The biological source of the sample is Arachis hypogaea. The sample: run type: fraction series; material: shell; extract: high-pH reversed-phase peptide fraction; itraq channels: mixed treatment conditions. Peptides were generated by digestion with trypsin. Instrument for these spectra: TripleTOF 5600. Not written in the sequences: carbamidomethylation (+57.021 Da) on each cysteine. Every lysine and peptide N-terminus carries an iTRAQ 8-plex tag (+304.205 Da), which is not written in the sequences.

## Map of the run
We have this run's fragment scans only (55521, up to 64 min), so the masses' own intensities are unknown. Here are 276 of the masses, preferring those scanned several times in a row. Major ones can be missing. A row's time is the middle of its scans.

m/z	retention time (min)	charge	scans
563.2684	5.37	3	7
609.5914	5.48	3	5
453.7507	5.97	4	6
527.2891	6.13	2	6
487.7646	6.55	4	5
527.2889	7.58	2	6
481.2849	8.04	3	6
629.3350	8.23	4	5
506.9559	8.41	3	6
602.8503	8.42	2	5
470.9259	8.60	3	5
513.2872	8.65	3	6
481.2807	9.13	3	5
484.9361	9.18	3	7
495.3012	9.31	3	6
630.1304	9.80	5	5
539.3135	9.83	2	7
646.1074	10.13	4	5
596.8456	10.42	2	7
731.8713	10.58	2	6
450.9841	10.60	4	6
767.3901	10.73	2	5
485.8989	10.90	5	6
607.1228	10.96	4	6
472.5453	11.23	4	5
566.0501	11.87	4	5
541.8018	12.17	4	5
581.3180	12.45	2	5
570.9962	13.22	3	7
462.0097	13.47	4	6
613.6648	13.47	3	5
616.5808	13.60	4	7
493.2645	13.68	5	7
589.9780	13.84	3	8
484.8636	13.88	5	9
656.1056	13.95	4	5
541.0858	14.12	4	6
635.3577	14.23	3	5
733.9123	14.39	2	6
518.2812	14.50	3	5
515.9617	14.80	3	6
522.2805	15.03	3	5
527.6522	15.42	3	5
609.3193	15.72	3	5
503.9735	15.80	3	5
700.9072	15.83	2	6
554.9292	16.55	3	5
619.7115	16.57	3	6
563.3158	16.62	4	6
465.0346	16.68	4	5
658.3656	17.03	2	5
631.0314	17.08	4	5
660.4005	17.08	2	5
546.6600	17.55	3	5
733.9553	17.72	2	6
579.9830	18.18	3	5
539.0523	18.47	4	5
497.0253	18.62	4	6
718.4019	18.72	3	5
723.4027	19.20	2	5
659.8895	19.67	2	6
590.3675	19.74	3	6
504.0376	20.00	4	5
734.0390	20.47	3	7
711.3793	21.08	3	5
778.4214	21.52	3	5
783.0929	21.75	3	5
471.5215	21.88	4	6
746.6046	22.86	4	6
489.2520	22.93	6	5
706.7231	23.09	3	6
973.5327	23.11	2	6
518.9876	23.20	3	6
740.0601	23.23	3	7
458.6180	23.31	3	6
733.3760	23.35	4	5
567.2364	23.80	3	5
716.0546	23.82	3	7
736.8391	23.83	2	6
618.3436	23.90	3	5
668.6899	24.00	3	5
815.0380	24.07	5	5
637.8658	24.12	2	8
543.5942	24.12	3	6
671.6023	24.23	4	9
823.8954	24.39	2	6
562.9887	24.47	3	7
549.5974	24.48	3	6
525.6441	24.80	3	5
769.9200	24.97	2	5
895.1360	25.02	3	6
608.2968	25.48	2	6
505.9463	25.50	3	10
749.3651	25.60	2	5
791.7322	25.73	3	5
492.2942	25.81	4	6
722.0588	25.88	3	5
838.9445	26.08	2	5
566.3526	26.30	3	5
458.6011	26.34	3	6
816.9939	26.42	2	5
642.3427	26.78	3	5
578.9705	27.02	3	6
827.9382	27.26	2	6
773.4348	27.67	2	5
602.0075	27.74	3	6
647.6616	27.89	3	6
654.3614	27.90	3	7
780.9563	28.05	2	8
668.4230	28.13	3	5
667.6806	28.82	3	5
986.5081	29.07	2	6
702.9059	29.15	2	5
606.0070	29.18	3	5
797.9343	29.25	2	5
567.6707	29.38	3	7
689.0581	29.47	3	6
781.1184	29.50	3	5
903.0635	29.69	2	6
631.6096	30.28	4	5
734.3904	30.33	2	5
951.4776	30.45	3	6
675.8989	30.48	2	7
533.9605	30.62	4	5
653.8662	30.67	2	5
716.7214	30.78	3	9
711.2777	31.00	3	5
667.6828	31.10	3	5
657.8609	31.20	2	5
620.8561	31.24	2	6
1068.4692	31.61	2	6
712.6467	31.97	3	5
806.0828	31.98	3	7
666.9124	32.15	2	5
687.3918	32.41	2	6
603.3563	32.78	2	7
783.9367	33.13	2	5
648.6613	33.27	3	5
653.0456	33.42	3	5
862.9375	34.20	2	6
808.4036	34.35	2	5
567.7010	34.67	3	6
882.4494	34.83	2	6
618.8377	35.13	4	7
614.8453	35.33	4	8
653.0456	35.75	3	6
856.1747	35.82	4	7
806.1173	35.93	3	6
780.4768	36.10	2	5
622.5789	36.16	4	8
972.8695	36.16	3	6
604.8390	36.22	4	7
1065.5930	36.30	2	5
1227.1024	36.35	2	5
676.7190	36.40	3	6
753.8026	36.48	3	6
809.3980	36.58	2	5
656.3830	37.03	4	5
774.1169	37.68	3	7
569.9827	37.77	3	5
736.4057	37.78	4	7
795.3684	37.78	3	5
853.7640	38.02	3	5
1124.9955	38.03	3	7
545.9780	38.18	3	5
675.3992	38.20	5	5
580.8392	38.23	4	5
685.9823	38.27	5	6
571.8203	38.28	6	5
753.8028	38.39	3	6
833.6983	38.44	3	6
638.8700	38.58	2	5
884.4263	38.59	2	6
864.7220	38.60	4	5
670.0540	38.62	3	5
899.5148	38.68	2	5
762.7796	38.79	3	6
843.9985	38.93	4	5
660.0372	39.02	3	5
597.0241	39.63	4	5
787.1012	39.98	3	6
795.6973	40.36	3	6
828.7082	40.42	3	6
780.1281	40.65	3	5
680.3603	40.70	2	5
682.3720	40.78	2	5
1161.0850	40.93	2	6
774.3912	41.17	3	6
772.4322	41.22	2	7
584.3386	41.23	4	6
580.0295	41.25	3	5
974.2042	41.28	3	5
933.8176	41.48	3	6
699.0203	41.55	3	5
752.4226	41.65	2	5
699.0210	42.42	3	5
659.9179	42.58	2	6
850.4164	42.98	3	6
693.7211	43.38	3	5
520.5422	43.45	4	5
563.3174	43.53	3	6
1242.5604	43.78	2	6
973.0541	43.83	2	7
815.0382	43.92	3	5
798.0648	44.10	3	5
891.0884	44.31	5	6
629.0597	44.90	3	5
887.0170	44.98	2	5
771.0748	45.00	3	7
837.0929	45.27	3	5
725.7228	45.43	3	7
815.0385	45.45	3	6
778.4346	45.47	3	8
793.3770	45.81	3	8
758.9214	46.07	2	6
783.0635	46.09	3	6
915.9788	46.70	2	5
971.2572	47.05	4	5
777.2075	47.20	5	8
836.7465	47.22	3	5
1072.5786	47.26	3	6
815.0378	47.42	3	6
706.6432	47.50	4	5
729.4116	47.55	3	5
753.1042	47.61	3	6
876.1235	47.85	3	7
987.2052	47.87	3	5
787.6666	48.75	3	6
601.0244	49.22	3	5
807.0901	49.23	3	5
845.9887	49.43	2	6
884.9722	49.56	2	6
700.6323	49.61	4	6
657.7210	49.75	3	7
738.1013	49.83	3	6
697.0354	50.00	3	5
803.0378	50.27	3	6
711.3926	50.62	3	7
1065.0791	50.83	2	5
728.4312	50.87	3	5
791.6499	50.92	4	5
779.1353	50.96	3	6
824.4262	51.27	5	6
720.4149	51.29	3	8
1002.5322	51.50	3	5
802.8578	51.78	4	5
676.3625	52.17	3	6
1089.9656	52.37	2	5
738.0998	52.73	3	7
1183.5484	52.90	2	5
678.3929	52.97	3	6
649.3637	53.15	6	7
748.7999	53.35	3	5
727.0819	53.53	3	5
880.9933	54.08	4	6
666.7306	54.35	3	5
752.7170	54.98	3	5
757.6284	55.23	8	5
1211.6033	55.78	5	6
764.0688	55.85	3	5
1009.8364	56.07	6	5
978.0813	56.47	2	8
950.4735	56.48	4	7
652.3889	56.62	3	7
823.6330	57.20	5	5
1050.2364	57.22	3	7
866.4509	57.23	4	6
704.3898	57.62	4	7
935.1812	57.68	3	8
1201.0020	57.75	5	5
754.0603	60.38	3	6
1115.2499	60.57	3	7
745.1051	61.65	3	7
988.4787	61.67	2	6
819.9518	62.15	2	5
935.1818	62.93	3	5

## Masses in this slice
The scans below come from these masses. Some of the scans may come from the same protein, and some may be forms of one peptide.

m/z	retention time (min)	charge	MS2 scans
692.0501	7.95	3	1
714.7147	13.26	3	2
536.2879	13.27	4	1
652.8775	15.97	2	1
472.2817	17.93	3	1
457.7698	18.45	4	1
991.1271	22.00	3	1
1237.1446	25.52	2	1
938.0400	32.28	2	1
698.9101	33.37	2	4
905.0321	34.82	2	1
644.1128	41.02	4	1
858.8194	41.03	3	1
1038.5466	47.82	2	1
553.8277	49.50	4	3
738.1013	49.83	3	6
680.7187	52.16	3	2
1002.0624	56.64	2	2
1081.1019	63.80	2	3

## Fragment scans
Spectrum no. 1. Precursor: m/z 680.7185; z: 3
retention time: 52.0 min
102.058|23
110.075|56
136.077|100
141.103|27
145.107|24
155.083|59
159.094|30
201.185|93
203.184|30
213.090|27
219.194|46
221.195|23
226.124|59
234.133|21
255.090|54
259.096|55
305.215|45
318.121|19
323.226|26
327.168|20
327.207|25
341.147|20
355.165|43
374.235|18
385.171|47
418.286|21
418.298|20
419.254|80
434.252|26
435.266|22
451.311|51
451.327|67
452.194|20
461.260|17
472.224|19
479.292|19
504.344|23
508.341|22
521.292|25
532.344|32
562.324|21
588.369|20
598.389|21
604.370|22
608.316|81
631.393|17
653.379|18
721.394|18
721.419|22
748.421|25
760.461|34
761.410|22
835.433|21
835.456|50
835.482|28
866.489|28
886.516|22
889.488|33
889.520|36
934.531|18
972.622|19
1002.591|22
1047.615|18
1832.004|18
Peak identities: 305.215 -> intact tag, 419.254 -> b1, 451.311 -> y1, 504.344 -> a2, 532.344 -> b2, 760.461 -> b4, 889.488 -> b5, 1002.591 -> b6
Proposed peptides:
1) NLVEELLEDTEK, good

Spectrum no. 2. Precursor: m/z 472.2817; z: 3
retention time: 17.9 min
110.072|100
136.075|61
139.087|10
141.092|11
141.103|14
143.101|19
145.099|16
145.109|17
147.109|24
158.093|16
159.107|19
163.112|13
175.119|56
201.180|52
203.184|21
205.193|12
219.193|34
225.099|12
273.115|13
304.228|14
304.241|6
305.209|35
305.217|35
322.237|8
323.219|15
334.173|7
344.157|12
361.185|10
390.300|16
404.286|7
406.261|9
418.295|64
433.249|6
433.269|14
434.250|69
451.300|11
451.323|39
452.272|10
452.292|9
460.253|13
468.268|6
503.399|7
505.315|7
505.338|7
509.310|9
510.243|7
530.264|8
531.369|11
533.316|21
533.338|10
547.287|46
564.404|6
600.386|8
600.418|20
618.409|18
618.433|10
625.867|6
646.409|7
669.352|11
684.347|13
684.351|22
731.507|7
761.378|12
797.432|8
Peak identities: 110.072 -> immonium H, 158.093 -> y1-17, 175.119 -> y1, 344.157 -> y3-17, 361.185 -> y3, 390.300 -> a1, 418.295 -> b1, 460.253 -> y4, 530.264 -> y5-17, 547.287 -> y5, 618.409 -> b3, 684.347 -> y6, 731.507 -> b4, 797.432 -> y7
Proposed peptides:
1) LLSLHSVADR, firm

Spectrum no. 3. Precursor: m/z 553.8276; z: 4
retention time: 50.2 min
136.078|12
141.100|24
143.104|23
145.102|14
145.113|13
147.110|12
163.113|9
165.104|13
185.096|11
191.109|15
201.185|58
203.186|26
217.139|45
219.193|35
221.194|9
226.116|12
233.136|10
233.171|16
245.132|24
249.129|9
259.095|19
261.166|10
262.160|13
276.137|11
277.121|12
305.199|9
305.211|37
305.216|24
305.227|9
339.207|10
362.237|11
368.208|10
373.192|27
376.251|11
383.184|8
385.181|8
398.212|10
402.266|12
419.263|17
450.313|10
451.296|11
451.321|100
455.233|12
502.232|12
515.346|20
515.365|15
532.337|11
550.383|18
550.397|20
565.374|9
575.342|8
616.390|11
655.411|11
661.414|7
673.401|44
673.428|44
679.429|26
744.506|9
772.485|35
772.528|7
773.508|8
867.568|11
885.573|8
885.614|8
Peak identities: 305.211 -> intact tag, 402.266 -> b1, 451.321 -> y1, 502.232 -> internal EPFQ, 515.346 -> b2, 550.383 -> y2, 616.390 -> b3, 655.411 -> b4-18, 661.414 -> y3-18, 673.428 -> b4, 679.429 -> y3, 772.485 -> b5, 867.568 -> b6-18, 885.573 -> b6
Proposed peptides:
1) PLTGVIFEPFQEVK, firm

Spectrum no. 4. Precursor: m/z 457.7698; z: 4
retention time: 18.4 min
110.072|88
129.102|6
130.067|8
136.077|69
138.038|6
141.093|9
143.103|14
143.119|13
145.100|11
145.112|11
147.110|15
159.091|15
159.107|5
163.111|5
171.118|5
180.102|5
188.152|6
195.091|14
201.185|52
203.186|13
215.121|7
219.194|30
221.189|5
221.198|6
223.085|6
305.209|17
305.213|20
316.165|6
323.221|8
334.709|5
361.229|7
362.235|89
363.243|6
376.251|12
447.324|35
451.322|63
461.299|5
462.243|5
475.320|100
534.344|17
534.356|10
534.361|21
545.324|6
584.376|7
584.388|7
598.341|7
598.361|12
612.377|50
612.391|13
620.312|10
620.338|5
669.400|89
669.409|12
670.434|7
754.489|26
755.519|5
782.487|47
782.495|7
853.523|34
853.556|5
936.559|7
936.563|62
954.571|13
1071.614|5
Peak identities: 110.072 -> immonium H, 136.077 -> immonium Y, 305.213 -> intact tag, 362.235 -> b1, 447.324 -> a2, 451.322 -> y1, 475.320 -> b2, 534.356 -> y2-64, 584.388 -> a3, 598.361 -> y2, 612.377 -> b3, 669.400 -> b4, 754.489 -> a5, 782.487 -> b5, 853.523 -> b6, 936.559 -> b7-18, 954.571 -> b7
Proposed peptides:
1) GIHGLATYIM[Oxidation]K, firm

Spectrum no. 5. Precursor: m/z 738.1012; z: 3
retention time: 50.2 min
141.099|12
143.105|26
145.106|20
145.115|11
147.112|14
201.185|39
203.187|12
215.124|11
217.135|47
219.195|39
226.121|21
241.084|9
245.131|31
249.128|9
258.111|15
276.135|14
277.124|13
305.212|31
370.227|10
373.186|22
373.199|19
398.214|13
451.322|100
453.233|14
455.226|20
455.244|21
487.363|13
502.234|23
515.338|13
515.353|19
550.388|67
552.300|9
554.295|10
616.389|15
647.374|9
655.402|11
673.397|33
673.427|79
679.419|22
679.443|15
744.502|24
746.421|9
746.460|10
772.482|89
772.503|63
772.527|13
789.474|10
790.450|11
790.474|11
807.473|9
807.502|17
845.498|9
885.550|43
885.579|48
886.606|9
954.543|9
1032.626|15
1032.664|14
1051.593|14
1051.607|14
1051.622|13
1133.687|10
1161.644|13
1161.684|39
Same neutral mass as scan 3, at another charge and at about the same time. Shared peaks include that scan's b2, b3, b4, b5, b6, y1, y2 and y3.
Peak identities: 305.212 -> intact tag, 373.186 -> internal PFQ, 451.322 -> y1, 487.363 -> a2, 502.234 -> internal EPFQ, 515.353 -> b2, 550.388 -> y2, 616.389 -> b3, 655.402 -> b4-18, 673.427 -> b4, 679.419 -> y3, 772.482 -> b5, 789.474 -> y4-18, 790.450 -> y4-17, 807.502 -> y4, 885.579 -> b6, 954.543 -> y5, 1032.626 -> b7, 1051.607 -> y6, 1133.687 -> a8, 1161.684 -> b8
Proposed peptides:
1) PLTGVIFEPFQEVK, firm

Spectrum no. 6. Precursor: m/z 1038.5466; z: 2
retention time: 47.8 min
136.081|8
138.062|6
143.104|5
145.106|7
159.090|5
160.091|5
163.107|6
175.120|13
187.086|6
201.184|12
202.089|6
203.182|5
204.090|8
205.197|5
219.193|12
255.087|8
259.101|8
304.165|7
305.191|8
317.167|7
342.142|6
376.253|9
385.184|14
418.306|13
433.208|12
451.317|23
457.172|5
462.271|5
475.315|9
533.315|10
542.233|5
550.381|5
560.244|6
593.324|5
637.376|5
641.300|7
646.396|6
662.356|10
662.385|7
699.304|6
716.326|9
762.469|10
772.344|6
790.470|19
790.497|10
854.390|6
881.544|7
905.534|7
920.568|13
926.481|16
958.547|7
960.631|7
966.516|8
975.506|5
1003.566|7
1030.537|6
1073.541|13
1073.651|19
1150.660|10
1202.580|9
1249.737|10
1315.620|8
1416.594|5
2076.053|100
Peak identities: 175.120 -> y1, 304.165 -> y2, 418.306 -> b1, 433.208 -> y3, 699.304 -> y6-17, 716.326 -> y6, 1003.566 -> b6, 1073.541 -> y9, 1202.580 -> y10
Proposed peptides:
1) IDEVIEFPLPGEEER, firm

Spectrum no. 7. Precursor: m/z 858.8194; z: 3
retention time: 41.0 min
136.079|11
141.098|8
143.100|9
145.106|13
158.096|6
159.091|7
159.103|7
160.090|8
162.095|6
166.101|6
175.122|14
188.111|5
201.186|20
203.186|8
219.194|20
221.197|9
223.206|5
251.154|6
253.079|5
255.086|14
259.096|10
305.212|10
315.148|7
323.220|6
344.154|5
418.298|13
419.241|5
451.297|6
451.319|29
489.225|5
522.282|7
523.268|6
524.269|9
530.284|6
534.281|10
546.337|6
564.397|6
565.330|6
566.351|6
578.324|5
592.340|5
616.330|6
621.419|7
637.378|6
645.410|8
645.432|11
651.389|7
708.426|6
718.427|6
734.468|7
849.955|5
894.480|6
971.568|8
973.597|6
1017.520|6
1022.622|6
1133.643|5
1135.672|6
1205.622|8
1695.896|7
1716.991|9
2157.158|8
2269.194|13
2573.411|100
Peak identities: 158.096 -> y1-17, 175.122 -> y1, 418.298 -> b1, 419.241 -> y3, 534.281 -> y4, 645.432 -> b3, 849.955 -> y13^2+
Proposed peptides:
1) IQVMVTTGGTSLKDDIMR via the M+1 peak, fair

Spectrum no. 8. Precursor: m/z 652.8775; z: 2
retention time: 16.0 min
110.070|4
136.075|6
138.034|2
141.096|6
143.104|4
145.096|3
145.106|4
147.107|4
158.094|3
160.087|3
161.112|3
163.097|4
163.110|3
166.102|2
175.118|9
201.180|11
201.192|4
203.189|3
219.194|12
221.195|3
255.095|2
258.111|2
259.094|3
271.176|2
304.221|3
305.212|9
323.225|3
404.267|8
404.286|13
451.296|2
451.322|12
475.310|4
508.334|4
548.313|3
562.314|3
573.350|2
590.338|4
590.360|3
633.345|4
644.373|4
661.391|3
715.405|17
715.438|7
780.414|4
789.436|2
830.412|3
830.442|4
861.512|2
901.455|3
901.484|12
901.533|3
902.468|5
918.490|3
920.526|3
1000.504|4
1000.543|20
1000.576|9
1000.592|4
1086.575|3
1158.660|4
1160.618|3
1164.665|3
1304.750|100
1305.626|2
Peak identities: 158.094 -> y1-17, 175.118 -> y1, 258.111 -> internal ADA, 271.176 -> y2-17, 305.212 -> intact tag, 404.286 -> b1, 475.310 -> b2, 590.338 -> b3, 644.373 -> y6, 661.391 -> b4, 715.405 -> y7, 789.436 -> b6, 830.442 -> y8, 901.484 -> y9, 918.490 -> b7, 1304.750 -> parent
Proposed peptides:
1) VADAAGEVIR, firm

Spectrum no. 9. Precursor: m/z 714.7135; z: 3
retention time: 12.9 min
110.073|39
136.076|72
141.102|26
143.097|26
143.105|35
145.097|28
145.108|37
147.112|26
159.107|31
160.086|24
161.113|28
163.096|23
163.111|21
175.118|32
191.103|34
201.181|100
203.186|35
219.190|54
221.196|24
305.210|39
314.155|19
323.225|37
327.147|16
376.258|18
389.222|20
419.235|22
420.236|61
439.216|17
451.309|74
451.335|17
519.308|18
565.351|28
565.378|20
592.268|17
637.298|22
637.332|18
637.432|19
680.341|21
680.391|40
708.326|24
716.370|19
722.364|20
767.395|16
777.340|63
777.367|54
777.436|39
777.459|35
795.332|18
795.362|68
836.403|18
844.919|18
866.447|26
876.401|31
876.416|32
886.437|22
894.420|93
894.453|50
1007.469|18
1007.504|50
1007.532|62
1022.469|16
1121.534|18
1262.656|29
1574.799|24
Peak identities: 305.210 -> intact tag, 389.222 -> y4^2+, 565.351 -> y2, 637.298 -> b3, 680.391 -> y3, 708.326 -> b4, 777.340 -> b5-18, 777.436 -> y4, 795.362 -> b5, 876.416 -> b6-18, 894.420 -> b6, 1007.504 -> b7
Proposed peptides:
1) GCDASVLVASTPN[Deamidated]NK, fair
2) GCDASVLVASTPNN[Deamidated]K, speculative

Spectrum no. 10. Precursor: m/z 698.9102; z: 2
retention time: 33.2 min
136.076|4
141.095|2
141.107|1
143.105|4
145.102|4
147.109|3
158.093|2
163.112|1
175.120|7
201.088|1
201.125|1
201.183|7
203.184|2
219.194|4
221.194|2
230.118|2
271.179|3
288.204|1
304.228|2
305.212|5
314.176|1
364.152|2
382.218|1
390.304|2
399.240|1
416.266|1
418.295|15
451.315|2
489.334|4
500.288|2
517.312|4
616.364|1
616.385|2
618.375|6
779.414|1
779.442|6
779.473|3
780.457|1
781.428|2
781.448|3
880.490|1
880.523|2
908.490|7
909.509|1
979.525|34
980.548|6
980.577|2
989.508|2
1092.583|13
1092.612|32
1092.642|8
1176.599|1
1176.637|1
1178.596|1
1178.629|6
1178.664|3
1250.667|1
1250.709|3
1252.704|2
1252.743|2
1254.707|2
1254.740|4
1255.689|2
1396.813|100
Peak identities: 136.076 -> immonium Y, 158.093 -> y1-17, 175.120 -> y1, 271.179 -> y2-17, 288.204 -> y2, 305.212 -> intact tag, 364.152 -> internal AEY, 390.304 -> a1, 399.240 -> y3-17, 416.266 -> y3, 418.295 -> b1, 489.334 -> b2, 500.288 -> y4-17, 517.312 -> y4, 616.385 -> y5, 618.375 -> b3, 779.442 -> y6, 781.448 -> b4, 880.523 -> b5, 908.490 -> y7, 979.525 -> y8, 1092.583 -> b7-17, 1396.813 -> parent
Proposed peptides:
1) IAEYVTQLR, firm

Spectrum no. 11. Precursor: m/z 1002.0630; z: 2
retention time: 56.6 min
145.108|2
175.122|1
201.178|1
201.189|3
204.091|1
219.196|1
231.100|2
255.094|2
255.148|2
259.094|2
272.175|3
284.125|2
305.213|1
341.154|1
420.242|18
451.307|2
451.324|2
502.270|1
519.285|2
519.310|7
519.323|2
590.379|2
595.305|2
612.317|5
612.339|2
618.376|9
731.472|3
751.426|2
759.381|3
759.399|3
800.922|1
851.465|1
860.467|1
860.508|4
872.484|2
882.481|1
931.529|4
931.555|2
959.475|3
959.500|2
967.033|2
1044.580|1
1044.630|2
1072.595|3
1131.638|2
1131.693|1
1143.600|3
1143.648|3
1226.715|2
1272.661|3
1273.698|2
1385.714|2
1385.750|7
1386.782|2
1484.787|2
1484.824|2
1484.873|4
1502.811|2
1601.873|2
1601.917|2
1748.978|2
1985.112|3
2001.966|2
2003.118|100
Peak identities: 175.122 -> y1, 255.148 -> y2-17, 272.175 -> y2, 305.213 -> intact tag, 420.242 -> b1, 519.310 -> b2, 590.379 -> a3, 612.317 -> y5, 618.376 -> b3, 731.472 -> b4, 759.381 -> y6, 860.508 -> b5, 872.484 -> y7, 931.529 -> b6, 959.500 -> y8, 1044.630 -> b7, 1072.595 -> y9, 1131.638 -> b8, 1143.600 -> y10, 1226.715 -> b9-18, 1272.661 -> y11, 1385.750 -> y12, 1484.824 -> y13, 2003.118 -> parent
Proposed peptides:
1) DVVLEALSLFPENPR, firm

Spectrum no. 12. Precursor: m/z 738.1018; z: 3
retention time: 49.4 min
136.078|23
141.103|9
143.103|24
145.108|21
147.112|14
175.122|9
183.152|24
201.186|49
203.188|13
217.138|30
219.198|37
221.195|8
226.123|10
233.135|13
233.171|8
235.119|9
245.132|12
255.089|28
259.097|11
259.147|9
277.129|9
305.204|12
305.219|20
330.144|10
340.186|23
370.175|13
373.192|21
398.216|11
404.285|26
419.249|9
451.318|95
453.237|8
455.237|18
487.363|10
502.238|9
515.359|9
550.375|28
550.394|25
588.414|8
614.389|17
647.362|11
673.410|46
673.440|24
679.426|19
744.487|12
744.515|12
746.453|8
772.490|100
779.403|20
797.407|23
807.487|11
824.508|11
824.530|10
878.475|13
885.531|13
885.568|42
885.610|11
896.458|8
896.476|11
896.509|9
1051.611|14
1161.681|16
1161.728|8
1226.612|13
The same precursor as scan 5. The peaks in common include scan 5's b5, b6, b8, y1, y2, y3, y4 and y6.
Peak identities: 451.318 -> y1, 487.363 -> a2, 515.359 -> b2, 550.394 -> y2, 673.410 -> b4, 679.426 -> y3, 744.487 -> a5, 772.490 -> b5, 807.487 -> y4, 885.568 -> b6, 1051.611 -> y6, 1161.681 -> b8
Proposed peptides:
1) PLTGVIFEPFQEVK, firm

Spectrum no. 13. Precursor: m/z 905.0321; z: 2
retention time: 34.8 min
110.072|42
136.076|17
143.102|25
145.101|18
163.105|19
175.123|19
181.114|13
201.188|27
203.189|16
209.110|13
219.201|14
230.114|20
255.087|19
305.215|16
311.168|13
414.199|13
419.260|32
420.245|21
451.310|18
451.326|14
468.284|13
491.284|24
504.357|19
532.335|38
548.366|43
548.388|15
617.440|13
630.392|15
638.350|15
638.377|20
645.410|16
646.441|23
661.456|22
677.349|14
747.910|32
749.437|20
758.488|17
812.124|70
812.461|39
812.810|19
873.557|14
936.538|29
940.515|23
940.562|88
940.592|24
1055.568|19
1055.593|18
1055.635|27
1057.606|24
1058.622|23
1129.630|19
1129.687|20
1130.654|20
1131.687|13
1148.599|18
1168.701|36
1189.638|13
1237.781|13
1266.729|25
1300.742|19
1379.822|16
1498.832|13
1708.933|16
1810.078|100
Peak identities: 305.215 -> intact tag, 451.326 -> y1, 491.284 -> b1, 548.366 -> y2, 638.350 -> b2, 661.456 -> y3, 936.538 -> b5, 1058.622 -> y7, 1148.599 -> b7, 1300.742 -> y9-18
Proposed peptides:
1) WFLANPDLPK, good

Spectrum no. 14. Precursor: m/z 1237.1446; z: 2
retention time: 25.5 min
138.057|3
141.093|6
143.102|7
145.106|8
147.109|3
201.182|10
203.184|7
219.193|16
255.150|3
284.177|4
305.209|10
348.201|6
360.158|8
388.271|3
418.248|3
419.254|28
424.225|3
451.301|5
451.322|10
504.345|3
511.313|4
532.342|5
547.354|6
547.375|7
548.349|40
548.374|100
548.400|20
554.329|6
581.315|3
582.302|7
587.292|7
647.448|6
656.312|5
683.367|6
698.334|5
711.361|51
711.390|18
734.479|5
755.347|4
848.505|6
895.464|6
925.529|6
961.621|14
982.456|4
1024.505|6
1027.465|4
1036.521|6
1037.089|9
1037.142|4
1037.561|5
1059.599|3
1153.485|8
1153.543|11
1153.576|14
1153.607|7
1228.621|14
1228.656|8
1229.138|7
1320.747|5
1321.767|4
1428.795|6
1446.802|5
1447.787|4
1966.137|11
Peak identities: 360.158 -> internal PFD, 419.254 -> b1, 451.322 -> y1, 548.374 -> y2, 554.329 -> a2, 647.448 -> y3, 683.367 -> a3, 711.361 -> b3, 734.479 -> y4, 848.505 -> y5, 895.464 -> b5, 961.621 -> y6, 1024.505 -> b6, 1059.599 -> y7-17, 1153.543 -> b7, 1228.621 -> parent-17^2+, 1320.747 -> y9
Proposed peptides:
1) NYEPSEEPFDINSVPK, firm

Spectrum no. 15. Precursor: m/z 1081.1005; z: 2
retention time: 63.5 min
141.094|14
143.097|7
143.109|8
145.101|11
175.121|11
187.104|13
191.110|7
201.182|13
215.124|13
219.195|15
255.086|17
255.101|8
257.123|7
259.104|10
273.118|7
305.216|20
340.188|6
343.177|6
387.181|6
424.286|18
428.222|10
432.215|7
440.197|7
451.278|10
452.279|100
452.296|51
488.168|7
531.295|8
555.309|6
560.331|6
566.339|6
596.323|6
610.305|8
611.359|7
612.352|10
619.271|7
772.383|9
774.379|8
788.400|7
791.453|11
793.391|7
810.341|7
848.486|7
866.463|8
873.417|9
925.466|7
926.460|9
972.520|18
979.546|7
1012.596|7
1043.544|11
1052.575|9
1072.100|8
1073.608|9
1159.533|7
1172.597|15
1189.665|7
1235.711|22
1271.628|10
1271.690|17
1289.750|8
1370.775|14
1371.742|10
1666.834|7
Peak identities: 175.121 -> y1, 340.188 -> internal PLE, 424.286 -> a1, 428.222 -> y8-18^2+, 432.215 -> y4, 452.279 -> b1, 531.295 -> y5, 774.379 -> y7, 791.453 -> b4, 972.520 -> y9, 1043.544 -> y10, 1072.100 -> parent-18^2+, 1172.597 -> y11, 1189.665 -> b8
Proposed peptides:
1) FPLEVVEAVVNEVGAER, firm

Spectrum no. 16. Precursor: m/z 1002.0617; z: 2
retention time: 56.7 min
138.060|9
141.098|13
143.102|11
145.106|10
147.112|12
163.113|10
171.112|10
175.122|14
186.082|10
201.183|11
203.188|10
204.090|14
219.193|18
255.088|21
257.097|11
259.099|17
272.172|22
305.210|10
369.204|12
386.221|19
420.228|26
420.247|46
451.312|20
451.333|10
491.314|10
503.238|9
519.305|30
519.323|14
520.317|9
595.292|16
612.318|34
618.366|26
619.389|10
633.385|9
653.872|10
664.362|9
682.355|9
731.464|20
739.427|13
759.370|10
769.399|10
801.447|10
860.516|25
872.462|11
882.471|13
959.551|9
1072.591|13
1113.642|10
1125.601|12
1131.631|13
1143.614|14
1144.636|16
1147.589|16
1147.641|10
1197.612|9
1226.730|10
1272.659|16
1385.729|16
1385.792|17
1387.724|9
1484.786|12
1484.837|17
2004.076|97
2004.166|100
Same precursor as scan 11 and at about the same time. Recurring here: scan 11's y1, y2, y5, y6, y9, y10, y11 and y12.
Peak identities: 175.122 -> y1, 272.172 -> y2, 386.221 -> y3, 420.247 -> b1, 491.314 -> a2, 519.305 -> b2, 595.292 -> y5-17, 612.318 -> y5, 618.366 -> b3, 731.464 -> b4, 759.370 -> y6, 860.516 -> b5, 872.462 -> y7, 1072.591 -> y9, 1113.642 -> b8-18, 1125.601 -> y10-18, 1143.614 -> y10, 1226.730 -> b9-18, 1272.659 -> y11, 1385.729 -> y12, 1484.786 -> y13
Proposed peptides:
1) DVVLEALSLFPENPR, firm

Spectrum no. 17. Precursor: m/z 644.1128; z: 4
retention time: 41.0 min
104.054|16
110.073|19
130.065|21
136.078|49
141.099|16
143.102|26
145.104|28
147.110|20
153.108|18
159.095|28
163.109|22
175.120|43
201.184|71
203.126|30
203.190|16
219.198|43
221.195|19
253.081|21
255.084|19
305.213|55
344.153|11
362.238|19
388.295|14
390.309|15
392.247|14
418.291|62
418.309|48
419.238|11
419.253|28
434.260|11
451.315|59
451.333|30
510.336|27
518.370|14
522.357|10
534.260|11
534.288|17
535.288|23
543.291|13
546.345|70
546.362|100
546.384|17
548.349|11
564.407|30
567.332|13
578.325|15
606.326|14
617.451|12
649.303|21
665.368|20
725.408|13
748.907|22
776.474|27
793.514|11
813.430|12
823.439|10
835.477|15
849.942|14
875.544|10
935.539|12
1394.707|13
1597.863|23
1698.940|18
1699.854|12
Peak identities: 104.054 -> immonium M, 175.120 -> y1, 305.213 -> intact tag, 390.309 -> a1, 418.291 -> b1, 419.238 -> y3, 518.370 -> a2, 534.260 -> y4, 546.362 -> b2, 649.303 -> y5, 748.907 -> y11^2+, 776.474 -> b4, 849.942 -> y13^2+, 875.544 -> b5, 1597.863 -> y12, 1698.940 -> y13
Proposed peptides:
1) IQVMVTTGGTSLKDDIMR, firm

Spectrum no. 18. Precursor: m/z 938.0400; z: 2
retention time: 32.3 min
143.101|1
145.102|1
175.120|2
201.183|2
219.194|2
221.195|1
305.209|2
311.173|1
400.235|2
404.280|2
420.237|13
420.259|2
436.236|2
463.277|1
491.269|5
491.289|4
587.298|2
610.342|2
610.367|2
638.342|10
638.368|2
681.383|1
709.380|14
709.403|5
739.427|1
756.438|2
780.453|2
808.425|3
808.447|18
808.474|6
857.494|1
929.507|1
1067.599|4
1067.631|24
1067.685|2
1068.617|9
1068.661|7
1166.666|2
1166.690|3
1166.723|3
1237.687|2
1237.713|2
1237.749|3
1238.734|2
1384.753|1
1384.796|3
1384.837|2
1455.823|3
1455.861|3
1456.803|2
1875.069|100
Peak identities: 175.120 -> y1, 305.209 -> intact tag, 420.237 -> b1, 463.277 -> a2, 491.269 -> b2, 610.342 -> a3, 610.367 -> y12-18^2+, 638.342 -> b3, 681.383 -> a4, 709.380 -> b4, 756.438 -> y7, 780.453 -> a5, 808.447 -> b5, 857.494 -> y8, 929.507 -> parent-17^2+, 1067.631 -> y10, 1166.690 -> y11, 1237.713 -> y12, 1384.796 -> y13, 1455.823 -> y14, 1875.069 -> parent
Proposed peptides:
1) DAFAVPITPNVSLAR, firm

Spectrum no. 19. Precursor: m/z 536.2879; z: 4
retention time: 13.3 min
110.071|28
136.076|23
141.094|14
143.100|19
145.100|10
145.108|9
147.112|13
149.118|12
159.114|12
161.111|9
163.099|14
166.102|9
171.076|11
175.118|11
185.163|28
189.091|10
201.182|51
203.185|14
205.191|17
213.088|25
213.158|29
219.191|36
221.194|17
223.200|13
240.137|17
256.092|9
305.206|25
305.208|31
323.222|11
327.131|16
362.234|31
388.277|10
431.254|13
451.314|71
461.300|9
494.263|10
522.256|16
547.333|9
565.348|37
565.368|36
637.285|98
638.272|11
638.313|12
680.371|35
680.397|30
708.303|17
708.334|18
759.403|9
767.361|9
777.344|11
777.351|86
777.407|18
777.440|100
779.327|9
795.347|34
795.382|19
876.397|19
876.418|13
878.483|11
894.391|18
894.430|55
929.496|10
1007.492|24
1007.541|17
Peak identities: 185.163 -> internal VL-28, 213.088 -> internal PN[Deamidated], 213.158 -> internal VL, 327.131 -> internal PN[Deamidated]N, 362.234 -> b1, 451.314 -> y1, 494.263 -> a2, 522.256 -> b2, 565.368 -> y2, 637.285 -> b3, 680.397 -> y3, 708.334 -> b4, 767.361 -> a5, 777.351 -> b5-18, 777.440 -> y4, 795.347 -> b5, 876.418 -> b6-18, 878.483 -> y5, 894.430 -> b6
Proposed peptides:
1) GCDASVLVASTPN[Deamidated]NK, good

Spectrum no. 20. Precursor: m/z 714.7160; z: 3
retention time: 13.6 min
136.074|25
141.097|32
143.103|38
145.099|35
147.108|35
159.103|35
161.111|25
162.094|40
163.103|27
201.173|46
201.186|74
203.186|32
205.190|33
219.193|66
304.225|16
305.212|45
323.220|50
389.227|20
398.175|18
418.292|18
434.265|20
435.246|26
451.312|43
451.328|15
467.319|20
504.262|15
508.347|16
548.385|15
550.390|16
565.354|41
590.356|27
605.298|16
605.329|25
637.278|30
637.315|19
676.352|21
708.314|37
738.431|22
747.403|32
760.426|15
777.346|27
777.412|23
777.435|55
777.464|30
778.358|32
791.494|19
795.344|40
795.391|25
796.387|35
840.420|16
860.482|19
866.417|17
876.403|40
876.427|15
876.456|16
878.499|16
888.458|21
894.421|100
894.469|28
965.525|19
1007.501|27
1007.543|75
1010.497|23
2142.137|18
The same neutral mass as scan 19, in a different charge state and at about the same time. Shared peaks include that scan's b3, b5, b6, y1, y2, y4 and y5.
Peak identities: 305.212 -> intact tag, 389.227 -> y4^2+, 451.312 -> y1, 504.262 -> b2-18, 565.354 -> y2, 637.278 -> b3, 708.314 -> b4, 760.426 -> y4-17, 777.346 -> b5-18, 777.435 -> y4, 795.344 -> b5, 860.482 -> y5-18, 876.427 -> b6-18, 878.499 -> y5, 894.421 -> b6, 965.525 -> y6, 1007.501 -> b7
Proposed peptides:
1) GCDASVLVASTPN[Deamidated]NK, good

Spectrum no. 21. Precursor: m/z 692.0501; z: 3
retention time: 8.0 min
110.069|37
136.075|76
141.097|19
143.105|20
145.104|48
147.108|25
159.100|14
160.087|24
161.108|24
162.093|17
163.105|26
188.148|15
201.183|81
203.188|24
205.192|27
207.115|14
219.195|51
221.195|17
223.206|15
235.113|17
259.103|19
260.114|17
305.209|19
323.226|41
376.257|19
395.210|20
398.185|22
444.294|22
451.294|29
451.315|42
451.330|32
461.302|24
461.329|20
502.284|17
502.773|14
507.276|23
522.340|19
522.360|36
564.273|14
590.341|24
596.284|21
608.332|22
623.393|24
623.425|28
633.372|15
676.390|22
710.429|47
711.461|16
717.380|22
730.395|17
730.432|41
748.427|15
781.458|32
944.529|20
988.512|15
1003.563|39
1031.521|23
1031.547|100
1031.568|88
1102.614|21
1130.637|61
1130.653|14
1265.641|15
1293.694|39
Peak identities: 136.075 -> immonium Y, 305.209 -> intact tag, 451.315 -> y1, 461.302 -> b1, 507.276 -> b7-18^2+, 522.360 -> y2, 623.393 -> y3, 710.429 -> y4, 717.380 -> b11-18^2+, 730.395 -> y11^2+, 781.458 -> y5, 944.529 -> y6, 1031.547 -> b7, 1293.694 -> b9
Proposed peptides:
1) RPGDATEVYASTAK, firm

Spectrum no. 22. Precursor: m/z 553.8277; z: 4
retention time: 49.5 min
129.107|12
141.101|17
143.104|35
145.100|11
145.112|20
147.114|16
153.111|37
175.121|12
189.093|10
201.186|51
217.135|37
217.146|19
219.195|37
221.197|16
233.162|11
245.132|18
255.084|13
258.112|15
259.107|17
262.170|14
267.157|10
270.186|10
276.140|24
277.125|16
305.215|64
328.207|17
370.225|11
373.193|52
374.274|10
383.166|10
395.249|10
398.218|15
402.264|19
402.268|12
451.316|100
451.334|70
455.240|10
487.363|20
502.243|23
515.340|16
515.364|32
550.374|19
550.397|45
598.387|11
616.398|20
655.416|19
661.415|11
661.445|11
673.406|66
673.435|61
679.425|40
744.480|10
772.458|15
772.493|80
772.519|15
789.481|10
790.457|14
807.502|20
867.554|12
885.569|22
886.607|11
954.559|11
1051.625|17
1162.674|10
The same neutral mass as scan 5, at another charge. The peaks in common include that scan's b5, b6, y1, y2, y3, y4, y5 and y6.
Peak identities: 305.215 -> intact tag, 374.274 -> a1, 395.249 -> y4-18^2+, 402.264 -> b1, 451.316 -> y1, 487.363 -> a2, 515.340 -> b2, 550.397 -> y2, 598.387 -> b3-18, 616.398 -> b3, 655.416 -> b4-18, 661.415 -> y3-18, 673.406 -> b4, 679.425 -> y3, 772.493 -> b5, 789.481 -> y4-18, 790.457 -> y4-17, 807.502 -> y4, 867.554 -> b6-18, 885.569 -> b6, 954.559 -> y5, 1051.625 -> y6
Proposed peptides:
1) PLTGVIFEPFQEVK, firm

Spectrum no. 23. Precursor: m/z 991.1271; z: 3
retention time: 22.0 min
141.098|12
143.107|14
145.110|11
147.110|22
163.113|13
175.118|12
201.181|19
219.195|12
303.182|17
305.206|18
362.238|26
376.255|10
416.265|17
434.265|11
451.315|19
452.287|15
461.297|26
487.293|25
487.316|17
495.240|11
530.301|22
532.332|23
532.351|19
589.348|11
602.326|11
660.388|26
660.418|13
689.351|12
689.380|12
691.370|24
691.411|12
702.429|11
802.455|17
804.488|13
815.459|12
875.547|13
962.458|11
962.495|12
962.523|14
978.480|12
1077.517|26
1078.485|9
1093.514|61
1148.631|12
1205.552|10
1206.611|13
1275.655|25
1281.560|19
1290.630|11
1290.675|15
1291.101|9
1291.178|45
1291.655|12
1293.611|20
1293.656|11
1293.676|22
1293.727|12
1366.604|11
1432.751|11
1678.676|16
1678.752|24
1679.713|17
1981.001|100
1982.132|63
Peak identities: 175.118 -> y1, 303.182 -> y2, 362.238 -> b1, 416.265 -> y3, 461.297 -> b2, 487.293 -> y4, 532.332 -> b3, 602.326 -> y5, 660.388 -> b4, 689.351 -> y6, 802.455 -> y7, 962.458 -> y8, 978.480 -> b7, 1077.517 -> y9, 1093.514 -> b8, 1205.552 -> y10, 1206.611 -> b9, 1275.655 -> b10-18, 1293.656 -> b10
Proposed peptides:
1) GVAQCTGDLSPSECQDCLSDAIQR, firm

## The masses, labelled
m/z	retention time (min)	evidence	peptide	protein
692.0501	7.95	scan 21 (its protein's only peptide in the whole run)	RPGDATEVYASTAK	UDP-glucose 4-epimerase (A0A445DTQ4) (rests on one peptide)
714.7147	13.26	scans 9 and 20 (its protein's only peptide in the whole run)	GCDASVLVASTPN[Deamidated]NK	Peroxidase (A0A444ZAI4) (rests on one peptide)
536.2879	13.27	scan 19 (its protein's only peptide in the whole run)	GCDASVLVASTPN[Deamidated]NK	Peroxidase (A0A444ZAI4) (rests on one peptide)
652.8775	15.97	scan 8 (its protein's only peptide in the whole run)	VADAAGEVIR	histidinol-phosphatase (A0A445CIB5) (rests on one peptide)
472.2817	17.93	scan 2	LLSLHSVADR	Ferritin (A0A445AKT4)
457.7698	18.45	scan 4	GIHGLATYIM[Oxidation]K	Beta-glucosidase (A0A444Y206)
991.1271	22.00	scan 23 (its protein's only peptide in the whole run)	GVAQCTGDLSPSECQDCLSDAIQR	Gnk2-homologous domain-containing protein (A0A445DNN1) (rests on one peptide)
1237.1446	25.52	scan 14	NYEPSEEPFDINSVPK	Coatomer subunit gamma (A0A445E3K4)
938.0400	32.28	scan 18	DAFAVPITPNVSLAR	Ferritin (A0A445AKT4)
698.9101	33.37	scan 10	IAEYVTQLR	Ferritin (A0A445AKT4)
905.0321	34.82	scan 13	WFLANPDLPK	NADH:flavin oxidoreductase/NADH oxidase N-terminal domain-containing protein (A0A445D778)
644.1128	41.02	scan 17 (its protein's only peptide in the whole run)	IQVMVTTGGTSLKDDIMR	RNA helicase (A0A445ABD6) (rests on one peptide)
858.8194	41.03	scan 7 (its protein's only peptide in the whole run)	IQVMVTTGGTSLKDDIMR via the M+1 peak (uncertain)	RNA helicase (A0A445ABD6), if the peptide is right (rests on one peptide)
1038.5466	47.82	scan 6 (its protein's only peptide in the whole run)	IDEVIEFPLPGEEER	AAA+ ATPase domain-containing protein (A0A444WRY6) (rests on one peptide)
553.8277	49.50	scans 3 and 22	PLTGVIFEPFQEVK	Ferritin (A0A445AKT4)
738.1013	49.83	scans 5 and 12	PLTGVIFEPFQEVK	Ferritin (A0A445AKT4)
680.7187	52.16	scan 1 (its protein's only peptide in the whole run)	NLVEELLEDTEK	Zinc finger CCCH domain-containing protein (A0A445CDX6) (rests on one peptide)
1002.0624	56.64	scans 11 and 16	DVVLEALSLFPENPR	Acyl-activating enzyme 5, peroxisomal (A0A445C6T5)
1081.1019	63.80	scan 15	FPLEVVEAVVNEVGAER	NADH:flavin oxidoreductase/NADH oxidase N-terminal domain-containing protein (A0A445D778)

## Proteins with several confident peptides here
- Scans 2, 3, 5, 10, 12, 18 and 22: 4 peptides of Ferritin (Ahy_B02g061339, A0A445AKT4). These scans cover residues 57-70, 72-86, 195-204 and 229-237 of its 259 residues.
- Scans 13 and 15: 2 peptides of NADH:flavin oxidoreductase/NADH oxidase N-terminal domain-containing protein (Ahy_A05g024929, A0A445D778). These scans cover residues 215-231 and 328-337 of its 369 residues.